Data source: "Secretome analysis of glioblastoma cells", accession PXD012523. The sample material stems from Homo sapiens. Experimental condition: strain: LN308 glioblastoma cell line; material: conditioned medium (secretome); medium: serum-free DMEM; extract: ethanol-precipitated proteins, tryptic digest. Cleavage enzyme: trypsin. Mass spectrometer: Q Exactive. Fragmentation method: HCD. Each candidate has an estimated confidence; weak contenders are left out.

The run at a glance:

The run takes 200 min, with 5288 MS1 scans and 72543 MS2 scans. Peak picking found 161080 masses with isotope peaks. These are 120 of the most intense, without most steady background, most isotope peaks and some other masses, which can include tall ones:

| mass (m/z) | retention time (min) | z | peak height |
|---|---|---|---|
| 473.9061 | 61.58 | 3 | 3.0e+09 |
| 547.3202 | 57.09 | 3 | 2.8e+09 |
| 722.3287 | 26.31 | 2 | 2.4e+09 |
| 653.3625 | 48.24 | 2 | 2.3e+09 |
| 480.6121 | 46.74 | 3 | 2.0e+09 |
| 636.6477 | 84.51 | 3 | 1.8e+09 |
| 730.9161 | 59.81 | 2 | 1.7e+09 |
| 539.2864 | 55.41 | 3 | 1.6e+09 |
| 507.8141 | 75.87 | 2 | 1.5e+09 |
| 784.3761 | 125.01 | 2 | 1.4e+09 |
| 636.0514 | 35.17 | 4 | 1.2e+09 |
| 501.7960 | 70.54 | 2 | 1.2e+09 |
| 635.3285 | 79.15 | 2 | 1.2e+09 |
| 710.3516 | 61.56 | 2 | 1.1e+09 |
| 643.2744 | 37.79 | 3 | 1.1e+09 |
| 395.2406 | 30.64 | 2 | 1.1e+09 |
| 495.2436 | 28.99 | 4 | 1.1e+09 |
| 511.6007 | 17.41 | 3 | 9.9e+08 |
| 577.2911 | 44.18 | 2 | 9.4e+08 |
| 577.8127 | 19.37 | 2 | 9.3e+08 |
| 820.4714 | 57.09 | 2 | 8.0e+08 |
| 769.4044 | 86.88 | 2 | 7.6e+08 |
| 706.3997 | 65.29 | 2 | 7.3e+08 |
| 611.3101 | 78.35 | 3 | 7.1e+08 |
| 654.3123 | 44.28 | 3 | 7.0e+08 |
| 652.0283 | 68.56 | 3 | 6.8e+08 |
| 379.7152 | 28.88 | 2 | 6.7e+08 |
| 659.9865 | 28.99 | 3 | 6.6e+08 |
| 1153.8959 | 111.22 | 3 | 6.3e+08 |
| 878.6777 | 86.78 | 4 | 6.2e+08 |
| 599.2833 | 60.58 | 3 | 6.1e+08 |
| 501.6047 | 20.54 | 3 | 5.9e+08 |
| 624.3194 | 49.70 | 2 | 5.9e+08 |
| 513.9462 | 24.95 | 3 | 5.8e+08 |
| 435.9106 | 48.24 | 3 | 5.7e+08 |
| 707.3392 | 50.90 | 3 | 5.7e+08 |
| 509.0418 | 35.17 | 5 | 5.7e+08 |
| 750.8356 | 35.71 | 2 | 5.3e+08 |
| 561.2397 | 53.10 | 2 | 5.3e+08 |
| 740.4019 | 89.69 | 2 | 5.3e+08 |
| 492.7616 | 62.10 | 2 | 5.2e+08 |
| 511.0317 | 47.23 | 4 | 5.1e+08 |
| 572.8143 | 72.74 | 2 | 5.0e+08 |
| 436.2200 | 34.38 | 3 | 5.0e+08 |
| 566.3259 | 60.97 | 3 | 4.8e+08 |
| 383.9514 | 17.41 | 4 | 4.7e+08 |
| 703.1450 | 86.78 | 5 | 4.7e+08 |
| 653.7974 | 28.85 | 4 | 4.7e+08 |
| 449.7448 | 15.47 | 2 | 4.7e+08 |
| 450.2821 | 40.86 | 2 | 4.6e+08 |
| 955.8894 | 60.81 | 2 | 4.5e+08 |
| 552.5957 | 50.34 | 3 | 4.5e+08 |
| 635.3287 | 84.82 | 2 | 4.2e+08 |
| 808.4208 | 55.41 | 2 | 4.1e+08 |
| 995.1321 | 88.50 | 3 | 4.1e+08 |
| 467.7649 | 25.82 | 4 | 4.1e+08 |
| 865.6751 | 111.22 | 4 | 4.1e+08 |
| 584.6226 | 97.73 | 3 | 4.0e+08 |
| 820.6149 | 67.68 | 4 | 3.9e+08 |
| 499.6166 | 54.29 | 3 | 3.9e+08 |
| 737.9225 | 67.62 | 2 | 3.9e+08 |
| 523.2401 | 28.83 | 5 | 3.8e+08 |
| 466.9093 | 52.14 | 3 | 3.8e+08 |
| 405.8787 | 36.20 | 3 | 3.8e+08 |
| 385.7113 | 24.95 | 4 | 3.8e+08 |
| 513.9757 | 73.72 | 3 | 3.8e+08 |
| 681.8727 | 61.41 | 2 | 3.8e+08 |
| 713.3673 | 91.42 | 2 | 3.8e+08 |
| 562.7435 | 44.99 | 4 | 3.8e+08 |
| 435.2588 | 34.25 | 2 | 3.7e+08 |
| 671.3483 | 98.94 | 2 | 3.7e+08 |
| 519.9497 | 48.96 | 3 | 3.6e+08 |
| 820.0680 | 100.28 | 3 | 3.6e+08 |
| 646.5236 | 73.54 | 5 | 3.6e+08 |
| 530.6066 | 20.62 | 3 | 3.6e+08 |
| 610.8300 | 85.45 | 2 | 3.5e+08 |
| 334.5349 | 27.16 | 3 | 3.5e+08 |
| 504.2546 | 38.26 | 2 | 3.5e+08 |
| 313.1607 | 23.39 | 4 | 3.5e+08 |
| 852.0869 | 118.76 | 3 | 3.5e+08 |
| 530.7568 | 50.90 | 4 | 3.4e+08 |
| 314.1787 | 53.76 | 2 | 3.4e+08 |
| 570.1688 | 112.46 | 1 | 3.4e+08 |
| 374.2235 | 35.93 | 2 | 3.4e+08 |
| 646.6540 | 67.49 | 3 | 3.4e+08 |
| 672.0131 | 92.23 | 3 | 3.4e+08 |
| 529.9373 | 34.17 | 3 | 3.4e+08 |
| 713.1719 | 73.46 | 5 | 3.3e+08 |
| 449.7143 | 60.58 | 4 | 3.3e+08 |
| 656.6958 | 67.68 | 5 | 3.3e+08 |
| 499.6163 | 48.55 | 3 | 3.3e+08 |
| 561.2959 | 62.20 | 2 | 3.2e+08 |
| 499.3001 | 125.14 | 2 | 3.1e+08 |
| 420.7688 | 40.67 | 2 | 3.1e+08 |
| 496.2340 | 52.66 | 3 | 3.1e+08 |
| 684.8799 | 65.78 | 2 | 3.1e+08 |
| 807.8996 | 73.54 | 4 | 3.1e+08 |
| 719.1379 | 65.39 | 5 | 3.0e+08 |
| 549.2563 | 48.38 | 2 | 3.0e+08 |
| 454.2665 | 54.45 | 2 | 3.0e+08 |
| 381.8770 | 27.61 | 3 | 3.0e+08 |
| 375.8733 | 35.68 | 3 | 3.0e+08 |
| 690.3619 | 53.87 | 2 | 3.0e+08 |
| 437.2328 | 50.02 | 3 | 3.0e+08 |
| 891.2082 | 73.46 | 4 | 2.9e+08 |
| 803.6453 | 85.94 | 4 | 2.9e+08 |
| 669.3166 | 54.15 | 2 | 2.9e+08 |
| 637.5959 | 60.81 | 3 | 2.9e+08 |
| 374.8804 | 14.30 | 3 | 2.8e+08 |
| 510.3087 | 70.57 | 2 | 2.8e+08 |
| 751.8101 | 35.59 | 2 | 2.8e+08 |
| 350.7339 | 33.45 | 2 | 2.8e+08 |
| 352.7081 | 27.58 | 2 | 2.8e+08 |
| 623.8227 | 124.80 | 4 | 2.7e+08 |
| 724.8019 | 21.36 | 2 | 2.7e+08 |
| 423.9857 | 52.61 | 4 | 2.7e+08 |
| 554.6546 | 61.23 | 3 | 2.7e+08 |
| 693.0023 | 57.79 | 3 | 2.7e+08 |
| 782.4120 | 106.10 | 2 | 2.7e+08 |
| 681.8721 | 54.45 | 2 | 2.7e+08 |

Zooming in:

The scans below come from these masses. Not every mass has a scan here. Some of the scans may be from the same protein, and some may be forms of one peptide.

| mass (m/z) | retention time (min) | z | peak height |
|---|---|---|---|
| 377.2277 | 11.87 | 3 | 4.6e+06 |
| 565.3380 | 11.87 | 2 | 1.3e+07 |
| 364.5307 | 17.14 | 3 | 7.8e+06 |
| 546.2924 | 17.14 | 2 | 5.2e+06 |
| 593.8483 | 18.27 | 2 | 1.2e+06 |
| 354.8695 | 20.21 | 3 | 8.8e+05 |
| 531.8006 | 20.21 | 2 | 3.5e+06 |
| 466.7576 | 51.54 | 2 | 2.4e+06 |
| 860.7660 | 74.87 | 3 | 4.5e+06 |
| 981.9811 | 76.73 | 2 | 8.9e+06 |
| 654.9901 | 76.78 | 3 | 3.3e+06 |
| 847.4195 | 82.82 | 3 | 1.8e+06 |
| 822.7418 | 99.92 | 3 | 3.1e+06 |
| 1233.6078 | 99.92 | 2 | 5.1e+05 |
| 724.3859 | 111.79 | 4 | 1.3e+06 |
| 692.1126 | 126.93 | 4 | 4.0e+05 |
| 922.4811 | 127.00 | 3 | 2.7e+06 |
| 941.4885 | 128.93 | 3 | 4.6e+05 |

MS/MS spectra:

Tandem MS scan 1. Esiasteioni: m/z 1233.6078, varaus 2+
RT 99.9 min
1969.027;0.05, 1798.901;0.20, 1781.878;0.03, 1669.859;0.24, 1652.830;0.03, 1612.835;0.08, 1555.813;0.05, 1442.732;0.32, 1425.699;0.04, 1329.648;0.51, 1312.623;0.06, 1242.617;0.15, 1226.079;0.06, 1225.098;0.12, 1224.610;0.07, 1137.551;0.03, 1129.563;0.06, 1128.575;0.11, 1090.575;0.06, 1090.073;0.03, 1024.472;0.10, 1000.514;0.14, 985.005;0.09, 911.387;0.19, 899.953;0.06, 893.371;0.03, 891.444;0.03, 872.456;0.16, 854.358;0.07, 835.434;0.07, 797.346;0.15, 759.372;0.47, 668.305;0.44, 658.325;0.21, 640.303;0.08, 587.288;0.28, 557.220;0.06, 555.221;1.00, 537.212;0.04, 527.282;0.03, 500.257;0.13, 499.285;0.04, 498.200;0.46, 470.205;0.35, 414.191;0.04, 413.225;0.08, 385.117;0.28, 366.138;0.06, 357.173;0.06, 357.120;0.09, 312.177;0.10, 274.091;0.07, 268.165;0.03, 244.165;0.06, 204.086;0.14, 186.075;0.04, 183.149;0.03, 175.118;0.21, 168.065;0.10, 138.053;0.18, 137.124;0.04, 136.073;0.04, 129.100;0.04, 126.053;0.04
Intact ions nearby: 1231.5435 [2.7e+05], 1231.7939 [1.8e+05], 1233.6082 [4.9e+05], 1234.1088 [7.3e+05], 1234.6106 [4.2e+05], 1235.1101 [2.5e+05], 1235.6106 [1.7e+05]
Explained peaks: 175.118 (y1+) | 268.165 (int(GPL)) | 312.177 (y2+) | 357.120 (a4+) | 357.173 (int(GIEG)) | 385.117 (b4+) | 413.225 (y3+) | 470.205 (a5+) | 498.200 (b5+) | 500.257 (y4+) | 537.212 (b6-H2O+) | 555.221 (b6+) | 587.288 (y5+) | 658.325 (y6+) | 668.305 (b7+) | 759.372 (y7+) | 797.346 (b8+) | 835.434 (y16++) | 872.456 (y8+) | 891.444 (y17-NH3++) | 893.371 (b10-H2O+) | 899.953 (y17++) | 911.387 (b10+) | 985.005 (y19++) | 1000.514 (y9+) | 1024.472 (b11+) | 1090.073 (y21++) | 1090.575 (y21++ iso1) | 1128.575 (y10+) | 1137.551 (b12+) | 1225.098 (prec-NH3++) | 1242.617 (y11+) | 1312.623 (y12-NH3+) | 1329.648 (y12+) | 1425.699 (y13-NH3+) | 1442.732 (y13+) | 1555.813 (y14+) | 1612.835 (y15+) | 1652.830 (y16-NH3+) | 1669.859 (y16+) | 1781.878 (y17-NH3+) | 1798.901 (y17+)
Leading candidate: C(pyrocam)SGPLGIEGGIISNQQITASSTHR (confidence 70%)
Source protein: EGF-like repeat and discoidin I-like domain-containing protein 3 (EDIL3, O43854), if the peptide is right

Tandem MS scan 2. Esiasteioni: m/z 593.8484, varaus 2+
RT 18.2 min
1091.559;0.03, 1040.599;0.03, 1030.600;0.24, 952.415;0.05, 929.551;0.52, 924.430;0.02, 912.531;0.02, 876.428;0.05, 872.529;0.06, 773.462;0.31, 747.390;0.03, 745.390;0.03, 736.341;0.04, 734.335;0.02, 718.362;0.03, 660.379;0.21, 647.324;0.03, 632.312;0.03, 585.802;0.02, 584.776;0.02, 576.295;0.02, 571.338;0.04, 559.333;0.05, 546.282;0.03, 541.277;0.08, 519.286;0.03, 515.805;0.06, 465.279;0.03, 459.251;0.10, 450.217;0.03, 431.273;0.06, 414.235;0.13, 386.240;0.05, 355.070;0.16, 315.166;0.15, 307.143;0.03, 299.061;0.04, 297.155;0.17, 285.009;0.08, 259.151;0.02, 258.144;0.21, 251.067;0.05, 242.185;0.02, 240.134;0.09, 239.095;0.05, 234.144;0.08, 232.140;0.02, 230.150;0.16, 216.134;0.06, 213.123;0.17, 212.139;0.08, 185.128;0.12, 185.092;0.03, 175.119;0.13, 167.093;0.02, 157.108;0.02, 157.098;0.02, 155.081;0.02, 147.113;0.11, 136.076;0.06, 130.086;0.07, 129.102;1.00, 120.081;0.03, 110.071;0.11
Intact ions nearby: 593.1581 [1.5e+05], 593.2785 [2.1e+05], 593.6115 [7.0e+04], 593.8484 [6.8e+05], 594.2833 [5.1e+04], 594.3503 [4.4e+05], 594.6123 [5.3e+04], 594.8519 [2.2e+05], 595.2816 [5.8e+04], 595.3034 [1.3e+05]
Explained peaks: 129.102 (a1+) | 157.098 (b1+) | 157.108 (y1-H2O+) | 175.119 (y1+) | 230.150 (a2+) | 240.134 (b2-H2O+) | 258.144 (b2+) | 297.155 (b3-H2O+) | 315.166 (b3+) | 386.240 (a4+) | 414.235 (b4+) | 431.273 (y4+) | 465.279 (y9++) | 515.805 (y10++) | 559.333 (y5+) | 660.379 (y6+) | 773.462 (y7+) | 872.529 (y8+) | 912.531 (y9-NH3+) | 929.551 (y9+) | 1030.600 (y10+)
Leading candidate: (cam)-VTGVITQGAKR (confidence 80%)
Source protein: EGF-like repeat and discoidin I-like domain-containing protein 3 (EDIL3, O43854), if the peptide is right

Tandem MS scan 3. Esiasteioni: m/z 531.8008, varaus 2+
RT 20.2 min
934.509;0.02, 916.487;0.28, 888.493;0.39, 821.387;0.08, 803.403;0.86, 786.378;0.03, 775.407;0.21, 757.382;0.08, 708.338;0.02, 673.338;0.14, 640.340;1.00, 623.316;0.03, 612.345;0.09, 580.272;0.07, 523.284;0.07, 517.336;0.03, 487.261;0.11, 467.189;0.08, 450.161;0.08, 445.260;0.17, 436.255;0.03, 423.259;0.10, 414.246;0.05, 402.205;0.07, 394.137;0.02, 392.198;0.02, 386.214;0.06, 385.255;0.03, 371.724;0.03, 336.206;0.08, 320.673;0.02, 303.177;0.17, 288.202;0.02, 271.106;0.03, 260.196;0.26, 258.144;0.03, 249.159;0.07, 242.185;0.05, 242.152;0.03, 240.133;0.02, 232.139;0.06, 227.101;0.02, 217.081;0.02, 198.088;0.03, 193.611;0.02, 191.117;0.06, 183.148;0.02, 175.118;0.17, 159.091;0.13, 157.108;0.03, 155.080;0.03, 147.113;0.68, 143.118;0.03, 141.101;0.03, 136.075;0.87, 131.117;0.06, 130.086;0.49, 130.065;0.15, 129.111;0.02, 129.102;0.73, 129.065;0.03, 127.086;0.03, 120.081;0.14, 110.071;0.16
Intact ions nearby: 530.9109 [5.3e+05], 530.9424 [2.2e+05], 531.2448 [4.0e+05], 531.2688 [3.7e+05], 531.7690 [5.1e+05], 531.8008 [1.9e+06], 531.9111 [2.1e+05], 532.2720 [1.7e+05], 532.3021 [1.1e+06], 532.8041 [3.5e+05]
Explained peaks: 129.102 (y1-H2O+) | 129.111 (a1+) | 130.086 (y1-NH3+) | 136.075 (Y immonium) | 147.113 (y1+) | 227.101 (int(PE)) | 240.133 (int(IGS-H2O)) | 242.185 (y2-H2O+) | 258.144 (int(IGS)) | 260.196 (y2+) | 320.673 (b6++) | 402.205 (b7++) | 414.246 (b4+) | 423.259 (y3+) | 523.284 (prec-NH3++) | 612.345 (a6+) | 623.316 (b6-NH3+) | 640.340 (b6+) | 775.407 (a7+) | 786.378 (b7-NH3+) | 803.403 (b7+) | 888.493 (a8+) | 916.487 (b8+)
Leading candidate: RIGSPEYIK (confidence 98%)
Source protein: EGF-like repeat and discoidin I-like domain-containing protein 3 (EDIL3, O43854)

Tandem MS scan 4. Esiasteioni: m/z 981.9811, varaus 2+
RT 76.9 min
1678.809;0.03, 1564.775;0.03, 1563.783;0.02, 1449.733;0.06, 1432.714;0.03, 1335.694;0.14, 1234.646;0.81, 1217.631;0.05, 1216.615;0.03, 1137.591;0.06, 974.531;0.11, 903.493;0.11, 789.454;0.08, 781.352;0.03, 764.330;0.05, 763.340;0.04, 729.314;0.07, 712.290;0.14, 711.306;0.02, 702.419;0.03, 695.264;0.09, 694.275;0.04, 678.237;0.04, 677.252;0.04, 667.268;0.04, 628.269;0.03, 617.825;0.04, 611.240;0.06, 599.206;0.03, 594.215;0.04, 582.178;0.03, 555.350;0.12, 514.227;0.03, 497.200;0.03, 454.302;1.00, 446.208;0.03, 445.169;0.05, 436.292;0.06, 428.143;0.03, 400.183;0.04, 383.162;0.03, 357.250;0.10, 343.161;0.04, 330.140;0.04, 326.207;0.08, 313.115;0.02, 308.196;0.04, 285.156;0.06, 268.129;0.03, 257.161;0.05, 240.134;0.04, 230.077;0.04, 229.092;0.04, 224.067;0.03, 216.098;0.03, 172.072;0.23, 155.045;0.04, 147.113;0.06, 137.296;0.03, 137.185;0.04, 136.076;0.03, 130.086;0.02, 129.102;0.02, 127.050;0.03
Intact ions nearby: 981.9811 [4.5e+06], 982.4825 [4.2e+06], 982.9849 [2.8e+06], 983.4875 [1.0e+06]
Explained peaks: 129.102 (y1-H2O+) | 130.086 (y1-NH3+) | 136.076 (Y immonium) | 147.113 (y1+) | 155.045 (b2-NH3+) | 172.072 (b2+) | 216.098 (int(NT)) | 229.092 (int(NN)) | 230.077 (int(DN)) | 257.161 (a3+) | 268.129 (b3-NH3+) | 285.156 (b3+) | 308.196 (int(PPI)) | 330.140 (int(NNT)) | 343.161 (int(NID)) | 357.250 (y3+) | 400.183 (b4+) | 436.292 (y4-H2O+) | 445.169 (int(DNNT)) | 454.302 (y4+) | 497.200 (b5-NH3+) | 514.227 (b5+) | 555.350 (y5+) | 611.240 (b6-NH3+) | 617.825 (y11++) | 628.269 (b6+) | 702.419 (y6+) | 711.306 (b7-H2O+) | 712.290 (b7-NH3+) | 729.314 (b7+) | 789.454 (y7+) | 903.493 (y8+) | 974.531 (y9+) | 1137.591 (y10+) | 1217.631 (y11-NH3+) | 1234.646 (y11+) | 1335.694 (y12+) | 1432.714 (y13-NH3+) | 1449.733 (y13+) | 1563.783 (y14+) | 1564.775 (y14+ iso1) | 1678.809 (y15+)
Leading candidate: GNIDNNTPYANSFTPPIK (confidence 99%)
Source protein: EGF-like repeat and discoidin I-like domain-containing protein 3 (EDIL3, O43854)

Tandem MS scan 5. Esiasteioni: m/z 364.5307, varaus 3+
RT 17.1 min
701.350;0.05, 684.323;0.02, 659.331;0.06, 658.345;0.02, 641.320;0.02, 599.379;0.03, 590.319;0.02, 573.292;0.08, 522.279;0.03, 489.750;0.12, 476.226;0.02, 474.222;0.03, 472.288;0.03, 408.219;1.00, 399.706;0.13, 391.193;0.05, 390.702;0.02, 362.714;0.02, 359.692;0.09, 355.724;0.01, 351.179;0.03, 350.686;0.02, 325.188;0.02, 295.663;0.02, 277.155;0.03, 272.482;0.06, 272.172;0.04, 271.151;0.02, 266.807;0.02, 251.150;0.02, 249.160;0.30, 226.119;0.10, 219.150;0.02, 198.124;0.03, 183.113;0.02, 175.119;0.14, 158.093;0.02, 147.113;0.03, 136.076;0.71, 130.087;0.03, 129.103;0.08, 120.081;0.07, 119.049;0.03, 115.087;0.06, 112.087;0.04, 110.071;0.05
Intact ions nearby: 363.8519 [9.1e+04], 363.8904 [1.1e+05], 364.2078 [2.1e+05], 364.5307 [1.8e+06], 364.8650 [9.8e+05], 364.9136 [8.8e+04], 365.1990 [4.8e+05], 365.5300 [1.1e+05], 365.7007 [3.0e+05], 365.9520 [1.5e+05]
Explained peaks: 112.087 (R-NH3 immonium) | 136.076 (Y immonium) | 158.093 (y1-NH3+) | 175.119 (y1+) | 198.124 (int(PQ-CO)) | 226.119 (int(PQ)) | 249.160 (a2+) | 272.482 (y6+++) | 277.155 (b2+) | 295.663 (y4++) | 325.188 (int(PQV)) | 351.179 (y5-NH3++) | 359.692 (y5++) | 399.706 (y6-NH3++) | 408.219 (y6++) | 474.222 (y3-NH3+) | 489.750 (y7++) | 573.292 (y4-NH3+) | 590.319 (y4+) | 641.320 (int(PQVC(cam)R)) | 701.350 (y5-NH3+)
Leading candidate: LYPQVC(cam)RR (confidence 99%)
Source protein: EGF-like repeat and discoidin I-like domain-containing protein 3 (EDIL3, O43854)

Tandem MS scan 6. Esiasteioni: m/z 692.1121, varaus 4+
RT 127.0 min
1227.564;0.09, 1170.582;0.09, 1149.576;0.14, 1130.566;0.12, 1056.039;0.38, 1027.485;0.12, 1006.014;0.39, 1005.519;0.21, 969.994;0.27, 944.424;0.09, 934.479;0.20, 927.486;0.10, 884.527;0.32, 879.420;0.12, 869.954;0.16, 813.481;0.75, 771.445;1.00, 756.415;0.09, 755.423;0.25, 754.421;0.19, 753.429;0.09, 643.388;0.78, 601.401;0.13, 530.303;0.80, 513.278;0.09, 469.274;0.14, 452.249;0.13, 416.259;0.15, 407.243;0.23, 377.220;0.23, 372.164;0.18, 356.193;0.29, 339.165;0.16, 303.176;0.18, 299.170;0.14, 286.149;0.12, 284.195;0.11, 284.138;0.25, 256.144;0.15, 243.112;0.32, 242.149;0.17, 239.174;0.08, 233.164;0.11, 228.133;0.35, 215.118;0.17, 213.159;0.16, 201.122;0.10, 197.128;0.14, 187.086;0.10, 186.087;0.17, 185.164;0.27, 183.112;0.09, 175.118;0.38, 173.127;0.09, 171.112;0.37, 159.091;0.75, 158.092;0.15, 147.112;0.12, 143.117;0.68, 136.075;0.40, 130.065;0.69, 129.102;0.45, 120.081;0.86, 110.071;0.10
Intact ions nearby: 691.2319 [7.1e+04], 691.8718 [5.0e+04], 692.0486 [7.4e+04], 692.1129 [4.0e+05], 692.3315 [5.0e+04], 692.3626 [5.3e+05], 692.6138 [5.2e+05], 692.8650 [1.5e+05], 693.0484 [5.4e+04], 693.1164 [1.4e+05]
Explained peaks: 143.117 (a2+) | 158.092 (y1-NH3+) | 159.091 (W immonium) | 171.112 (b2+) | 175.118 (y1+) | 186.087 (int(NA)) | 228.133 (int(IN)) | 242.149 (int(IQ)) | 256.144 (int(WP-CO)) | 284.138 (int(WP)) | 284.195 (b3+) | 286.149 (y2-NH3+) | 299.170 (int(INA)) | 303.176 (y2+) | 356.193 (int(QIN)) | 372.164 (int(NAW)) | 416.259 (y3+) | 452.249 (b5-NH3+) | 469.274 (b5+) | 513.278 (y4-NH3+) | 530.303 (y4+) | 643.388 (y5+) | 754.421 (y6-NH3+) | 755.423 (y11++) | 771.445 (y6+) | 869.954 (y13++) | 884.527 (y7+) | 934.479 (y14++) | 969.994 (y15++) | 1005.519 (y16++) | 1006.014 (y16++ iso1) | 1056.039 (y17++)
Leading candidate: GLINAWTAAENDRWPWIQINLQR (confidence 99%)
Source protein: EGF-like repeat and discoidin I-like domain-containing protein 3 (EDIL3, O43854)

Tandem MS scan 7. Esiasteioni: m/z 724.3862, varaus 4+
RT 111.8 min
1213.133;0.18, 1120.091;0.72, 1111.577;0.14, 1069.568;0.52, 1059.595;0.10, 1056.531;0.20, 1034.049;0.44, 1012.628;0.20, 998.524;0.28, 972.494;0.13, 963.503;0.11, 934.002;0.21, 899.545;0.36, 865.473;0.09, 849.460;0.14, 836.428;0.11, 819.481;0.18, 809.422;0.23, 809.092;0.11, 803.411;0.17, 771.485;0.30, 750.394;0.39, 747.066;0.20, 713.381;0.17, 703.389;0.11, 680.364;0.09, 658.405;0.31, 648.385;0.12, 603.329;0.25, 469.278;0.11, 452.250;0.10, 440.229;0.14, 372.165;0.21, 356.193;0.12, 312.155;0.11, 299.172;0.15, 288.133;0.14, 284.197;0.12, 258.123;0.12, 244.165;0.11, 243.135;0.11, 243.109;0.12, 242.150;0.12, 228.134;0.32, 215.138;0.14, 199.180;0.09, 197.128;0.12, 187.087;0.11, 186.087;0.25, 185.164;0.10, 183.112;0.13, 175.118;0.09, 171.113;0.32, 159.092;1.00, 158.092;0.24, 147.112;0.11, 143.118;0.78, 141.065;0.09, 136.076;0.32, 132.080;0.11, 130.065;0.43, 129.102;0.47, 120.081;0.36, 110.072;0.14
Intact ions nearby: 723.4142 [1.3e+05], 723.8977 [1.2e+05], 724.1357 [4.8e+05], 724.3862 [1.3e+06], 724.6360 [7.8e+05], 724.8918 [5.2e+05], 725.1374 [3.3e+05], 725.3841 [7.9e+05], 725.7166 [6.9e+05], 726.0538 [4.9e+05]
Explained peaks: 129.102 (y1-H2O+) | 143.118 (a2+) | 147.112 (y1+) | 158.092 (int(NA-CO)) | 159.092 (W immonium) | 171.113 (b2+) | 186.087 (int(NA)) | 228.134 (int(IN)) | 242.150 (int(IQ)) | 258.123 (int(AW)) | 284.197 (b3+) | 288.133 (int(WT)) | 299.172 (int(INA)) | 356.193 (int(QIN)) | 372.165 (int(NAW)) | 452.250 (b5-NH3+) | 469.278 (b5+) | 648.385 (y10++) | 658.405 (y5+) | 713.381 (y17+++) | 747.066 (y18+++) | 771.485 (y6+) | 809.092 (y19+++) | 809.422 (y19+++ iso1) | 819.481 (y12++) | 899.545 (y7+) | 934.002 (y14++) | 998.524 (y15++) | 1012.628 (y8+) | 1034.049 (y16++) | 1069.568 (y17++) | 1111.577 (y18-NH3++) | 1120.091 (y18++) | 1213.133 (y19++)
Leading candidate: GLINAWTAAENDRWPWIQINLQRK with an M+1 precursor (confidence 99%)
Source protein: EGF-like repeat and discoidin I-like domain-containing protein 3 (EDIL3, O43854)

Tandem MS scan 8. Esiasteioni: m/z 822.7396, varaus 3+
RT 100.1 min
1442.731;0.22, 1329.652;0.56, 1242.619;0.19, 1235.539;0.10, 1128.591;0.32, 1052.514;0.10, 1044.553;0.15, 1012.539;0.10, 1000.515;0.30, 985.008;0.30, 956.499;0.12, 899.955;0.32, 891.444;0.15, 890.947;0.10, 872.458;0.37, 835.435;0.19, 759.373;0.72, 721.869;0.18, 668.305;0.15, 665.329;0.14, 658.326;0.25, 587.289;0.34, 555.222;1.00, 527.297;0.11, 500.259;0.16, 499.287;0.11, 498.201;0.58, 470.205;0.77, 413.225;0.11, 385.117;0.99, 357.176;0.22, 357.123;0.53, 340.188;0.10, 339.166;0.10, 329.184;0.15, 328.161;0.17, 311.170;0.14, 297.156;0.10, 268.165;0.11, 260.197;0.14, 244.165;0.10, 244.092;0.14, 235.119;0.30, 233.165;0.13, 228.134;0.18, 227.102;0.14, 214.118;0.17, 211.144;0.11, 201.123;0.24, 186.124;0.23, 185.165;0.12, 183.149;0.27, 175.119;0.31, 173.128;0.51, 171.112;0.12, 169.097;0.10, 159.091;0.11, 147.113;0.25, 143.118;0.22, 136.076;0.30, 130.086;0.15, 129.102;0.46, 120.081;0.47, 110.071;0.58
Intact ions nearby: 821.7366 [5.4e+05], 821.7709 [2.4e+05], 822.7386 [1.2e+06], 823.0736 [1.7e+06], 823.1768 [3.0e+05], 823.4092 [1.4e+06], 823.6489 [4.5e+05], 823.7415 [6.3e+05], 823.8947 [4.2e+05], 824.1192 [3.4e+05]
Explained peaks: 110.071 (H immonium) | 143.118 (int(LG-CO)) | 171.112 (int(LG)) | 173.128 (int(IS-CO)) | 175.119 (y1+) | 183.149 (int(PL-CO)) | 201.123 (int(IS)) | 211.144 (int(PL)) | 228.134 (int(GGI)) | 244.092 (int(EGG)) | 268.165 (int(GPL)) | 357.123 (a4+) | 357.176 (int(GIEG)) | 385.117 (b4+) | 413.225 (y3+) | 470.205 (a5+) | 498.201 (b5+) | 500.259 (y4+) | 555.222 (b6+) | 587.289 (y5+) | 658.326 (y6+) | 665.329 (y12++) | 668.305 (b7+) | 721.869 (y13++) | 759.373 (y7+) | 835.435 (y16++) | 872.458 (y8+) | 890.947 (y17-H2O++) | 891.444 (y17-NH3++) | 899.955 (y17++) | 956.499 (y18++) | 985.008 (y19++) | 1000.515 (y9+) | 1242.619 (y11+) | 1329.652 (y12+) | 1442.731 (y13+)
Leading candidate: C(pyrocam)SGPLGIEGGIISNQQITASSTHR (confidence 70%)
Source protein: EGF-like repeat and discoidin I-like domain-containing protein 3 (EDIL3, O43854), if the peptide is right

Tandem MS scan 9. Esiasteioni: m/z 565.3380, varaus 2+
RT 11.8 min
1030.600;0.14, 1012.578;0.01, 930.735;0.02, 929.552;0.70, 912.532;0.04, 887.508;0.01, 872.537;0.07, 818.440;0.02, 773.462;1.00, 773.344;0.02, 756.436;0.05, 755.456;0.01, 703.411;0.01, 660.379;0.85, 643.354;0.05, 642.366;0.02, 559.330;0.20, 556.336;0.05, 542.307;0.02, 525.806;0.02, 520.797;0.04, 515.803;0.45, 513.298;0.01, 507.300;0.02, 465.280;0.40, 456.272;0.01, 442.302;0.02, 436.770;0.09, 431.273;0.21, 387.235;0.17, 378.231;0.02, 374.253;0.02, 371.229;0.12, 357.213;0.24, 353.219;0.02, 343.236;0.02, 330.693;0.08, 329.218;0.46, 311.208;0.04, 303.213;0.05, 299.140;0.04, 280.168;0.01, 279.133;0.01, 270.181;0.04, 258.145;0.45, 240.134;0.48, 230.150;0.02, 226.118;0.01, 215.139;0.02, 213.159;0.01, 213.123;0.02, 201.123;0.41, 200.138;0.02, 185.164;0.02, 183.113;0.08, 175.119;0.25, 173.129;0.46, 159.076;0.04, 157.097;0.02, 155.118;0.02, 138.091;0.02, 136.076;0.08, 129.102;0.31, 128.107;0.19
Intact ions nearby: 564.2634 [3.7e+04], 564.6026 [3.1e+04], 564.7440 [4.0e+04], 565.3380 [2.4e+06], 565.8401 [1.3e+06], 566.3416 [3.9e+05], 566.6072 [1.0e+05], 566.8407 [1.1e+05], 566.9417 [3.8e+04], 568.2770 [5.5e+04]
Explained peaks: 129.102 (int(GV-CO)) | 157.097 (int(GV)) | 159.076 (int(TG)) | 173.129 (a2+) | 175.119 (y1+) | 183.113 (b2-H2O+) | 185.164 (int(VI-CO)) | 200.138 (int(AK)) | 201.123 (b2+) | 213.159 (int(VI)) | 215.139 (int(IT)) | 230.150 (a3+) | 240.134 (b3-H2O+) | 258.145 (b3+) | 270.181 (int(GVI)) | 280.168 (y5++) | 303.213 (y2+) | 329.218 (a4+) | 330.693 (y6++) | 357.213 (b4+) | 371.229 (int(TGVI)) | 374.253 (y3+) | 378.231 (y7-H2O++) | 387.235 (y7++) | 431.273 (y4+) | 436.770 (y8++) | 456.272 (y9-H2O++) | 465.280 (y9++) | 515.803 (y10++) | 542.307 (y5-NH3+) | 556.336 (prec-H2O++) | 559.330 (y5+) | 642.366 (y6-H2O+) | 643.354 (y6-NH3+) | 660.379 (y6+) | 755.456 (y7-H2O+) | 773.462 (y7+) | 872.537 (y8+) | 912.532 (y9-NH3+) | 929.552 (y9+) | 1030.600 (y10+)
Leading candidate: VTGVITQGAKR (confidence 99%)
Source protein: EGF-like repeat and discoidin I-like domain-containing protein 3 (EDIL3, O43854)

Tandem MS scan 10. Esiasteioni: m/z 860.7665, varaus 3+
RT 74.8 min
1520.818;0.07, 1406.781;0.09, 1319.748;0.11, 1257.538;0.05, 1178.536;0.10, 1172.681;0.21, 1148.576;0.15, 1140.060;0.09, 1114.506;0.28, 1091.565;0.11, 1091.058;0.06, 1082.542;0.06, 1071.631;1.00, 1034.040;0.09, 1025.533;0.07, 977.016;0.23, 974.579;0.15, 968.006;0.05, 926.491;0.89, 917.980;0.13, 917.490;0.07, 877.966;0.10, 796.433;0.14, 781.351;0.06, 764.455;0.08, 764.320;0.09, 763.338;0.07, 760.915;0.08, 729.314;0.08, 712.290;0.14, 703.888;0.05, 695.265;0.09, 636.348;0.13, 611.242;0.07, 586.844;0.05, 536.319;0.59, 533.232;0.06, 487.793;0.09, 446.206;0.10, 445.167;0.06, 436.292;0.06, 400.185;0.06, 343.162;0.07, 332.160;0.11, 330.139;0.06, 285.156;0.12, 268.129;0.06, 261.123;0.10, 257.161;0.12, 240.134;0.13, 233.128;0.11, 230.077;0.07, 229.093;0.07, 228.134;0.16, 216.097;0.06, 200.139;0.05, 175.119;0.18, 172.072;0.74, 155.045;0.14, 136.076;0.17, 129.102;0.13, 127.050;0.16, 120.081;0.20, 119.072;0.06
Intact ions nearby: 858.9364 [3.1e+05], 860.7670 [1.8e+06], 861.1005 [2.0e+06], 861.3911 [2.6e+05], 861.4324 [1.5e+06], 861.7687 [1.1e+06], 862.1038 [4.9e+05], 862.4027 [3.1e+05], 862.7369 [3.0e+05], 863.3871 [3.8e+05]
Compared with scan 4, this peptide measures about 617.33 Da heavier. Recurring here: scan 4's b2+, b3+, b4+ and b7+. Shifted by that mass: scan 4's y3+ to 974.579 (y8+ here), y4+ to 1071.631 (y9+ here), y5+ to 1172.681 (y10+ here), y6+ to 1319.748 (y11+ here), y7+ to 1406.781 (y12+ here).
Explained peaks: 120.081 (F immonium) | 136.076 (Y immonium) | 155.045 (b2-NH3+) | 172.072 (b2+) | 175.119 (y1+) | 200.139 (int(KA)) | 216.097 (int(NT)) | 228.134 (int(NI)) | 229.093 (int(NN)) | 230.077 (int(DN)) | 233.128 (int(PY-CO)) | 257.161 (a3+) | 261.123 (int(PY)) | 268.129 (b3-NH3+) | 285.156 (b3+) | 330.139 (int(NNT)) | 332.160 (int(PYA)) | 343.162 (int(NID)) | 400.185 (b4+) | 436.292 (int(PPIK)) | 445.167 (int(DNNT)) | 446.206 (int(PYAN)) | 487.793 (y8++) | 533.232 (int(PYANS)) | 536.319 (y9++) | 586.844 (y10++) | 611.242 (b6-NH3+) | 636.348 (y5+) | 703.888 (y12++) | 712.290 (b7-NH3+) | 729.314 (b7+) | 760.915 (y13++) | 796.433 (y14++) | 877.966 (y15++) | 917.490 (y16-H2O++) | 917.980 (y16-NH3++) | 926.491 (y16++) | 968.006 (y17-H2O++) | 974.579 (y8+) | 977.016 (y17++) | 1025.533 (y18-NH3++) | 1034.040 (y18++) | 1071.631 (y9+) | 1082.542 (y19-NH3++) | 1091.058 (y19++) | 1091.565 (y19++ iso1) | 1140.060 (y20-NH3++) | 1148.576 (y20++) | 1172.681 (y10+) | 1319.748 (y11+) | 1406.781 (y12+) | 1520.818 (y13+)
Leading candidate: GNIDNNTPYANSFTPPIKAQYVR (confidence 99%)
Source protein: EGF-like repeat and discoidin I-like domain-containing protein 3 (EDIL3, O43854)

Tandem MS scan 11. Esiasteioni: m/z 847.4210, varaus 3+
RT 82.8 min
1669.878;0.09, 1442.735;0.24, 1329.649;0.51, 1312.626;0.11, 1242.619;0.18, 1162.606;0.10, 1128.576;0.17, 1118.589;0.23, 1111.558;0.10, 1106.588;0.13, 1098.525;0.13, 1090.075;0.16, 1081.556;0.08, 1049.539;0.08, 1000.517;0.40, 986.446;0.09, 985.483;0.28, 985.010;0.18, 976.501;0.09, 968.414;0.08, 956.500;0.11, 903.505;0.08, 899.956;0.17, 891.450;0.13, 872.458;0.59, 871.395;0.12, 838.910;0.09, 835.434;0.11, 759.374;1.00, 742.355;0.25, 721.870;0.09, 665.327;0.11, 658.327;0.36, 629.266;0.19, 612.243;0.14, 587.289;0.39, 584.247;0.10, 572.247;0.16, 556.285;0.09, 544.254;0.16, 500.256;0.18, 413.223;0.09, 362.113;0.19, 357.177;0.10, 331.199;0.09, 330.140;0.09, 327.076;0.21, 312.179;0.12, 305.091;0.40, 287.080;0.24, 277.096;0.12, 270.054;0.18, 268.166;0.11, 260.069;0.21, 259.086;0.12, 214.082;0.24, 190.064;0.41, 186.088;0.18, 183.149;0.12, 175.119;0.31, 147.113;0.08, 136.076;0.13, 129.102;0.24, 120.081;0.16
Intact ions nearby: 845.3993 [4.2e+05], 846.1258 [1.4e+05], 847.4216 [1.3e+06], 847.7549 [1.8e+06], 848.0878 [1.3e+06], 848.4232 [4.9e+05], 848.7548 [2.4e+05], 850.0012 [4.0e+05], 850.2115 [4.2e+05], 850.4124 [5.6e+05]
Explained peaks: 175.119 (y1+) | 190.064 (a1+) | 268.166 (int(GPL)) | 277.096 (a2+) | 287.080 (b2-H2O+) | 305.091 (b2+) | 312.179 (y2+) | 330.140 (int(SNQ)) | 357.177 (int(GIEG)) | 362.113 (b3+) | 413.223 (y3+) | 500.256 (y4+) | 544.254 (a5+) | 572.247 (b5+) | 587.289 (y5+) | 629.266 (b6+) | 658.327 (y6+) | 665.327 (y12++) | 721.870 (y13++) | 742.355 (b7+) | 759.374 (y7+) | 835.434 (y16++) | 871.395 (b8+) | 872.458 (y8+) | 891.450 (y17-NH3++) | 899.956 (y17++) | 956.500 (y18++) | 976.501 (y19-NH3++) | 985.010 (y19++) | 1000.517 (y9+) | 1081.556 (y21-NH3++) | 1090.075 (y21++) | 1098.525 (b11+) | 1111.558 (y10-NH3+) | 1118.589 (y22++) | 1128.576 (y10+) | 1242.619 (y11+) | 1312.626 (y12-NH3+) | 1329.649 (y12+) | 1442.735 (y13+)
Leading candidate: (cam)-C(cam)SGPLGIEGGIISNQQITASSTHR (confidence 75%)
Source protein: EGF-like repeat and discoidin I-like domain-containing protein 3 (EDIL3, O43854), if the peptide is right

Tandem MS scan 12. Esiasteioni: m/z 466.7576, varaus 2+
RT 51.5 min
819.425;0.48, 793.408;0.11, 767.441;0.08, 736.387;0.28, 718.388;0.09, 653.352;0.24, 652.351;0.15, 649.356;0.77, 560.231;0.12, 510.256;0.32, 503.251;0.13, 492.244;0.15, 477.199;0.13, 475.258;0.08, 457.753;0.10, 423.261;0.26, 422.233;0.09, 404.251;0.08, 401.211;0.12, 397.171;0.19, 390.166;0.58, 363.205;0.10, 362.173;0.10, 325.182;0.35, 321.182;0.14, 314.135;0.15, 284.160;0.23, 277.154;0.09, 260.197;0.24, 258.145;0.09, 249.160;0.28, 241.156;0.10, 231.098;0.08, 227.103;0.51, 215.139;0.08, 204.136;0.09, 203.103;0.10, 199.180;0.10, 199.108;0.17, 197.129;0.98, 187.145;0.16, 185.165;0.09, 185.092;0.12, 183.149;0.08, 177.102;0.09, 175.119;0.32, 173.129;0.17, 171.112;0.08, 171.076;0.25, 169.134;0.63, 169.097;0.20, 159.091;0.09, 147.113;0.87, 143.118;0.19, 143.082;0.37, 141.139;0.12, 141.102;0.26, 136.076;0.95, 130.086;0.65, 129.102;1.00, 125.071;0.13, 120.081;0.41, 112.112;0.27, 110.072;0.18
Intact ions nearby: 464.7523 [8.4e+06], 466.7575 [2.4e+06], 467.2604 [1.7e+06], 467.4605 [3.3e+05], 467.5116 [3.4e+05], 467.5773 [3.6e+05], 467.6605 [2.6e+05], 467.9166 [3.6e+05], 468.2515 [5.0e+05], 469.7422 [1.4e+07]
Compared with scan 3, this peptide measures about 130.09 Da lighter. Recurring here: scan 3's y1+, y2+ and y3+. Shifted by that mass: scan 3's b4+ to 284.160 (b3+ here), b6+ to 510.256 (b5+ here).
Explained peaks: 112.112 (a1+) | 129.102 (y1-H2O+) | 130.086 (y1-NH3+) | 136.076 (Y immonium) | 147.113 (y1+) | 169.134 (a2+) | 185.092 (int(SP)) | 197.129 (b2+) | 199.108 (int(PE-CO)) | 227.103 (int(PE)) | 249.160 (int(YI-CO)) | 260.197 (y2+) | 277.154 (int(YI)) | 284.160 (b3+) | 314.135 (int(SPE)) | 325.182 (y5++) | 363.205 (b4-H2O+) | 390.166 (int(PEY)) | 423.261 (y3+) | 457.753 (prec-H2O++) | 477.199 (int(SPEY)) | 492.244 (b5-H2O+) | 503.251 (int(PEYI)) | 510.256 (b5+) | 649.356 (y5+) | 736.387 (y6+) | 793.408 (y7+)
Leading candidate: (+26)-IGSPEYIK (confidence 80%)
Source protein: EGF-like repeat and discoidin I-like domain-containing protein 3 (EDIL3, O43854), if the peptide is right

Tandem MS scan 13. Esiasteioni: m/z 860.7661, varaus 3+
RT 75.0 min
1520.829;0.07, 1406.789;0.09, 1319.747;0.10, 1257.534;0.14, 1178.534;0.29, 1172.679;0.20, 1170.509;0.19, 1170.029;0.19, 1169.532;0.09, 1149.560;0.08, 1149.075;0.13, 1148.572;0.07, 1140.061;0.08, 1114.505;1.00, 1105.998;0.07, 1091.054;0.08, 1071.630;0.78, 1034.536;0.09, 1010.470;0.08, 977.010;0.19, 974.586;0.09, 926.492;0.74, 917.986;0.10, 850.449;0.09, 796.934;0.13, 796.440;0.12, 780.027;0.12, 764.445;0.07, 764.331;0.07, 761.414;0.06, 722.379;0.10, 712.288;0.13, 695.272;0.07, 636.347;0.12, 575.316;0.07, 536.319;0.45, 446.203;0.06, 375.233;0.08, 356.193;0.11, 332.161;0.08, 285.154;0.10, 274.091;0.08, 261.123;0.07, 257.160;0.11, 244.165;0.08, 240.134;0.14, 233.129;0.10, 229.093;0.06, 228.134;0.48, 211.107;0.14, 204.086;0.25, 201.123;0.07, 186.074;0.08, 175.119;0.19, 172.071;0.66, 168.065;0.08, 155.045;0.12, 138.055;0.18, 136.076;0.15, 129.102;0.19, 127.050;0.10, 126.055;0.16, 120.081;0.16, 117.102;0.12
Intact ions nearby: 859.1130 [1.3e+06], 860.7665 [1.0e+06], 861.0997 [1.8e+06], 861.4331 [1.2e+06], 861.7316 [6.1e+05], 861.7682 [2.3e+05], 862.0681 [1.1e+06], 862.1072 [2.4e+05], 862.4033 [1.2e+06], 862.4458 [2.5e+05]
Same precursor as scan 10 and at about the same time. Shared peaks include that scan's y11+, y12+, y13+, y14++, y16++, y17++, y19++ and y20++.
Explained peaks: 120.081 (F immonium) | 136.076 (Y immonium) | 155.045 (b2-NH3+) | 172.071 (b2+) | 175.119 (y1+) | 228.134 (int(NI)) | 229.093 (int(NN)) | 233.129 (int(PY-CO)) | 257.160 (a3+) | 261.123 (int(PY)) | 285.154 (b3+) | 332.161 (int(PYA)) | 446.203 (int(PYAN)) | 536.319 (y9++) | 636.347 (y5+) | 712.288 (b7-NH3+) | 764.445 (y6+) | 796.440 (y14++) | 796.934 (y14++ iso1) | 917.986 (y16-NH3++) | 926.492 (y16++) | 974.586 (y8+) | 977.010 (y17++) | 1071.630 (y9+) | 1091.054 (y19++) | 1140.061 (y20-NH3++) | 1148.572 (y20++) | 1149.075 (y20++ iso1) | 1172.679 (y10+) | 1319.747 (y11+) | 1406.789 (y12+) | 1520.829 (y13+)
Leading candidate: GNIDNNTPYANSFTPPIKAQYVR (confidence 99%)
Source protein: EGF-like repeat and discoidin I-like domain-containing protein 3 (EDIL3, O43854)

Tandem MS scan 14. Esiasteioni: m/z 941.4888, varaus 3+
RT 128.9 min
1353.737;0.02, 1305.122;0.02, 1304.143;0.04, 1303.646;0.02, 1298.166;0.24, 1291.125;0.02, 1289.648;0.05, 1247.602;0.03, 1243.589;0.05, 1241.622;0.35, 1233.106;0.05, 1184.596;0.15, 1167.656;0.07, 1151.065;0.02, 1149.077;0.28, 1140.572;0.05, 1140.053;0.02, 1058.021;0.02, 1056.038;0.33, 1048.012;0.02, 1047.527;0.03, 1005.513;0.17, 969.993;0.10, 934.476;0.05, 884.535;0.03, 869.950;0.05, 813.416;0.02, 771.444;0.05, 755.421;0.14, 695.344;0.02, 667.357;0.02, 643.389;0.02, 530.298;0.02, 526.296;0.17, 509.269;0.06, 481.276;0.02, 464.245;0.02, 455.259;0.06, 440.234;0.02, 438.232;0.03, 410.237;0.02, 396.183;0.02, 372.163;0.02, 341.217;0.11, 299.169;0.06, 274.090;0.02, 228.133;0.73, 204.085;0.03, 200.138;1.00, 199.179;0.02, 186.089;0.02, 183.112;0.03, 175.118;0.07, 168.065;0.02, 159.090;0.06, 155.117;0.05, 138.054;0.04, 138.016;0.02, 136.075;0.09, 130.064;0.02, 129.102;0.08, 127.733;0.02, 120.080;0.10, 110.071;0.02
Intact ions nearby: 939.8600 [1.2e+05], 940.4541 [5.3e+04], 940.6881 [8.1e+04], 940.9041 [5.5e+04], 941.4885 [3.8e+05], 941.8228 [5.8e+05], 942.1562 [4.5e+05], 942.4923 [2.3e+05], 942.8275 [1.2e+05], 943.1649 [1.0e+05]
Relative to scan 6, the neutral mass is about 57.03 Da heavier. The peaks in common include scan 6's y6+, y7+, y11++, y13++, y14++, y15++, y16++ and y17++. Moved by the same mass: that scan's b2+ to 228.133, b3+ to 341.217, b5+ to 526.296.
Explained peaks: 159.090 (W immonium) | 175.118 (y1+) | 200.138 (a2+) | 228.133 (b2+) | 299.169 (int(INA)) | 341.217 (b3+) | 372.163 (int(NAW)) | 438.232 (b4-NH3+) | 455.259 (b4+) | 509.269 (b5-NH3+) | 526.296 (b5+) | 530.298 (y4+) | 643.389 (y5+) | 695.344 (b6-NH3+) | 755.421 (y11++) | 771.444 (y6+) | 813.416 (b7+) | 869.950 (y13++) | 884.535 (y7+) | 934.476 (y14++) | 969.993 (y15++) | 1005.513 (y16++) | 1047.527 (y17-NH3++) | 1056.038 (y17++) | 1140.572 (y18-NH3++) | 1149.077 (y18++) | 1167.656 (y9+) | 1184.596 (y19++) | 1233.106 (y20-NH3++) | 1241.622 (y20++) | 1289.648 (y21-NH3++) | 1298.166 (y21++) | 1353.737 (y10+)
Leading candidate: (cam)-GLINAWTAAENDRWPWIQINLQR (confidence 65%)
Source protein: EGF-like repeat and discoidin I-like domain-containing protein 3 (EDIL3, O43854), if the peptide is right

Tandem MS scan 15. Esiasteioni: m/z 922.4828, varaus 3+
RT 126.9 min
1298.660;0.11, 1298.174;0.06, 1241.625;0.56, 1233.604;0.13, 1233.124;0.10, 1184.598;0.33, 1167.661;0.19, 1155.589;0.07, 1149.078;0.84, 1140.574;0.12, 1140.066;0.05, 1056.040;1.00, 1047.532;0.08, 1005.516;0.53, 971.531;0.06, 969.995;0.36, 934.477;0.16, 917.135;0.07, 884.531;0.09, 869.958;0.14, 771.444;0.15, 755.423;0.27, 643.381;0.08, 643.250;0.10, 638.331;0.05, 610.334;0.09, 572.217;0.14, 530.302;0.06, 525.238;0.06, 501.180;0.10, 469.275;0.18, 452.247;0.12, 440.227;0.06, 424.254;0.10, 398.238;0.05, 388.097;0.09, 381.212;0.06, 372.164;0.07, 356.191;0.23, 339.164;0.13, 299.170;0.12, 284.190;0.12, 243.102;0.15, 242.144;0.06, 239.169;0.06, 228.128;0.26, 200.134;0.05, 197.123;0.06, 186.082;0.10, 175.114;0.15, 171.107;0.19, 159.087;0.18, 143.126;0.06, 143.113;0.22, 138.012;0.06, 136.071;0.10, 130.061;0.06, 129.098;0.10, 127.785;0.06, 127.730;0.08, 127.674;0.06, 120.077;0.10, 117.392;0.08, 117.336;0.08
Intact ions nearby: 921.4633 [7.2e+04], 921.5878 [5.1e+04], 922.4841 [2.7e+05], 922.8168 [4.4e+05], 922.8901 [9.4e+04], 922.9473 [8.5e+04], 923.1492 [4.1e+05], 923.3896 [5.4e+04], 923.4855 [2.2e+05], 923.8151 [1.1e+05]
The same neutral mass as scan 6, at another charge and at about the same time. Shared peaks include scan 6's y6+, y7+, y11++, y13++, y14++, y15++, y16++ and y17++.
Explained peaks: 299.170 (int(INA)) | 356.191 (int(QIN)) | 372.164 (int(NAW)) | 381.212 (b4-NH3+) | 398.238 (b4+) | 452.247 (b5-NH3+) | 469.275 (b5+) | 530.302 (y4+) | 638.331 (b6-NH3+) | 643.381 (y5+) | 755.423 (y11++) | 771.444 (y6+) | 869.958 (y13++) | 884.531 (y7+) | 934.477 (y14++) | 969.995 (y15++) | 1005.516 (y16++) | 1047.532 (y17-NH3++) | 1056.040 (y17++) | 1140.066 (y18-H2O++) | 1140.574 (y18-NH3++) | 1149.078 (y18++) | 1167.661 (y9+) | 1184.598 (y19++) | 1241.625 (y20++)
Leading candidate: GLINAWTAAENDRWPWIQINLQR (confidence 99%)
Source protein: EGF-like repeat and discoidin I-like domain-containing protein 3 (EDIL3, O43854)

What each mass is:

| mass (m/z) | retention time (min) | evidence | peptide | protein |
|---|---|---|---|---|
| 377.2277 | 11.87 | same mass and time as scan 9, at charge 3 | VTGVITQGAKR | EDIL3 |
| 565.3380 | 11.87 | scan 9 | VTGVITQGAKR | EDIL3 |
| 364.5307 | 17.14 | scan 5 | LYPQVC(cam)RR | EDIL3 |
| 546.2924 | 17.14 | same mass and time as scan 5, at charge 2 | LYPQVC(cam)RR | EDIL3 |
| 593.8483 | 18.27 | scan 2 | (cam)-VTGVITQGAKR (uncertain) | EDIL3, if the peptide is right |
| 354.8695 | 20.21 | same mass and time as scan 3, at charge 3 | RIGSPEYIK | EDIL3 |
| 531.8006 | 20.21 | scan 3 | RIGSPEYIK | EDIL3 |
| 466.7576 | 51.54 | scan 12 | (+26)-IGSPEYIK (uncertain) | EDIL3, if the peptide is right |
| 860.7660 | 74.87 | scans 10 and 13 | GNIDNNTPYANSFTPPIKAQYVR | EDIL3 |
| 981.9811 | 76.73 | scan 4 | GNIDNNTPYANSFTPPIK | EDIL3 |
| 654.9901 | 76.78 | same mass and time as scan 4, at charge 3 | GNIDNNTPYANSFTPPIK | EDIL3 |
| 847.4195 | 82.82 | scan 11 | (cam)-C(cam)SGPLGIEGGIISNQQITASSTHR (uncertain) | EDIL3, if the peptide is right |
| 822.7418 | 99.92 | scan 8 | C(pyrocam)SGPLGIEGGIISNQQITASSTHR (uncertain) | EDIL3, if the peptide is right |
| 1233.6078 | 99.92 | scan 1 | C(pyrocam)SGPLGIEGGIISNQQITASSTHR (uncertain) | EDIL3, if the peptide is right |
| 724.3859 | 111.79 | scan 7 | GLINAWTAAENDRWPWIQINLQRK with an M+1 precursor | EDIL3 |
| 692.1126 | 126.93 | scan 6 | GLINAWTAAENDRWPWIQINLQR | EDIL3 |
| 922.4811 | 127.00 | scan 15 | GLINAWTAAENDRWPWIQINLQR | EDIL3 |
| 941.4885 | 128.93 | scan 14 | (cam)-GLINAWTAAENDRWPWIQINLQR (uncertain) | EDIL3, if the peptide is right |

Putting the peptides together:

- Scans 3, 4, 5, 6, 7, 9, 10, 13 and 15: 7 peptides of EGF-like repeat and discoidin I-like domain-containing protein 3 (EDIL3, O43854). These scans cover residues 200-223, 226-244 and 273-303 of its 480 residues. Scans 1, 2, 8, 11, 12 and 14 may belong here too.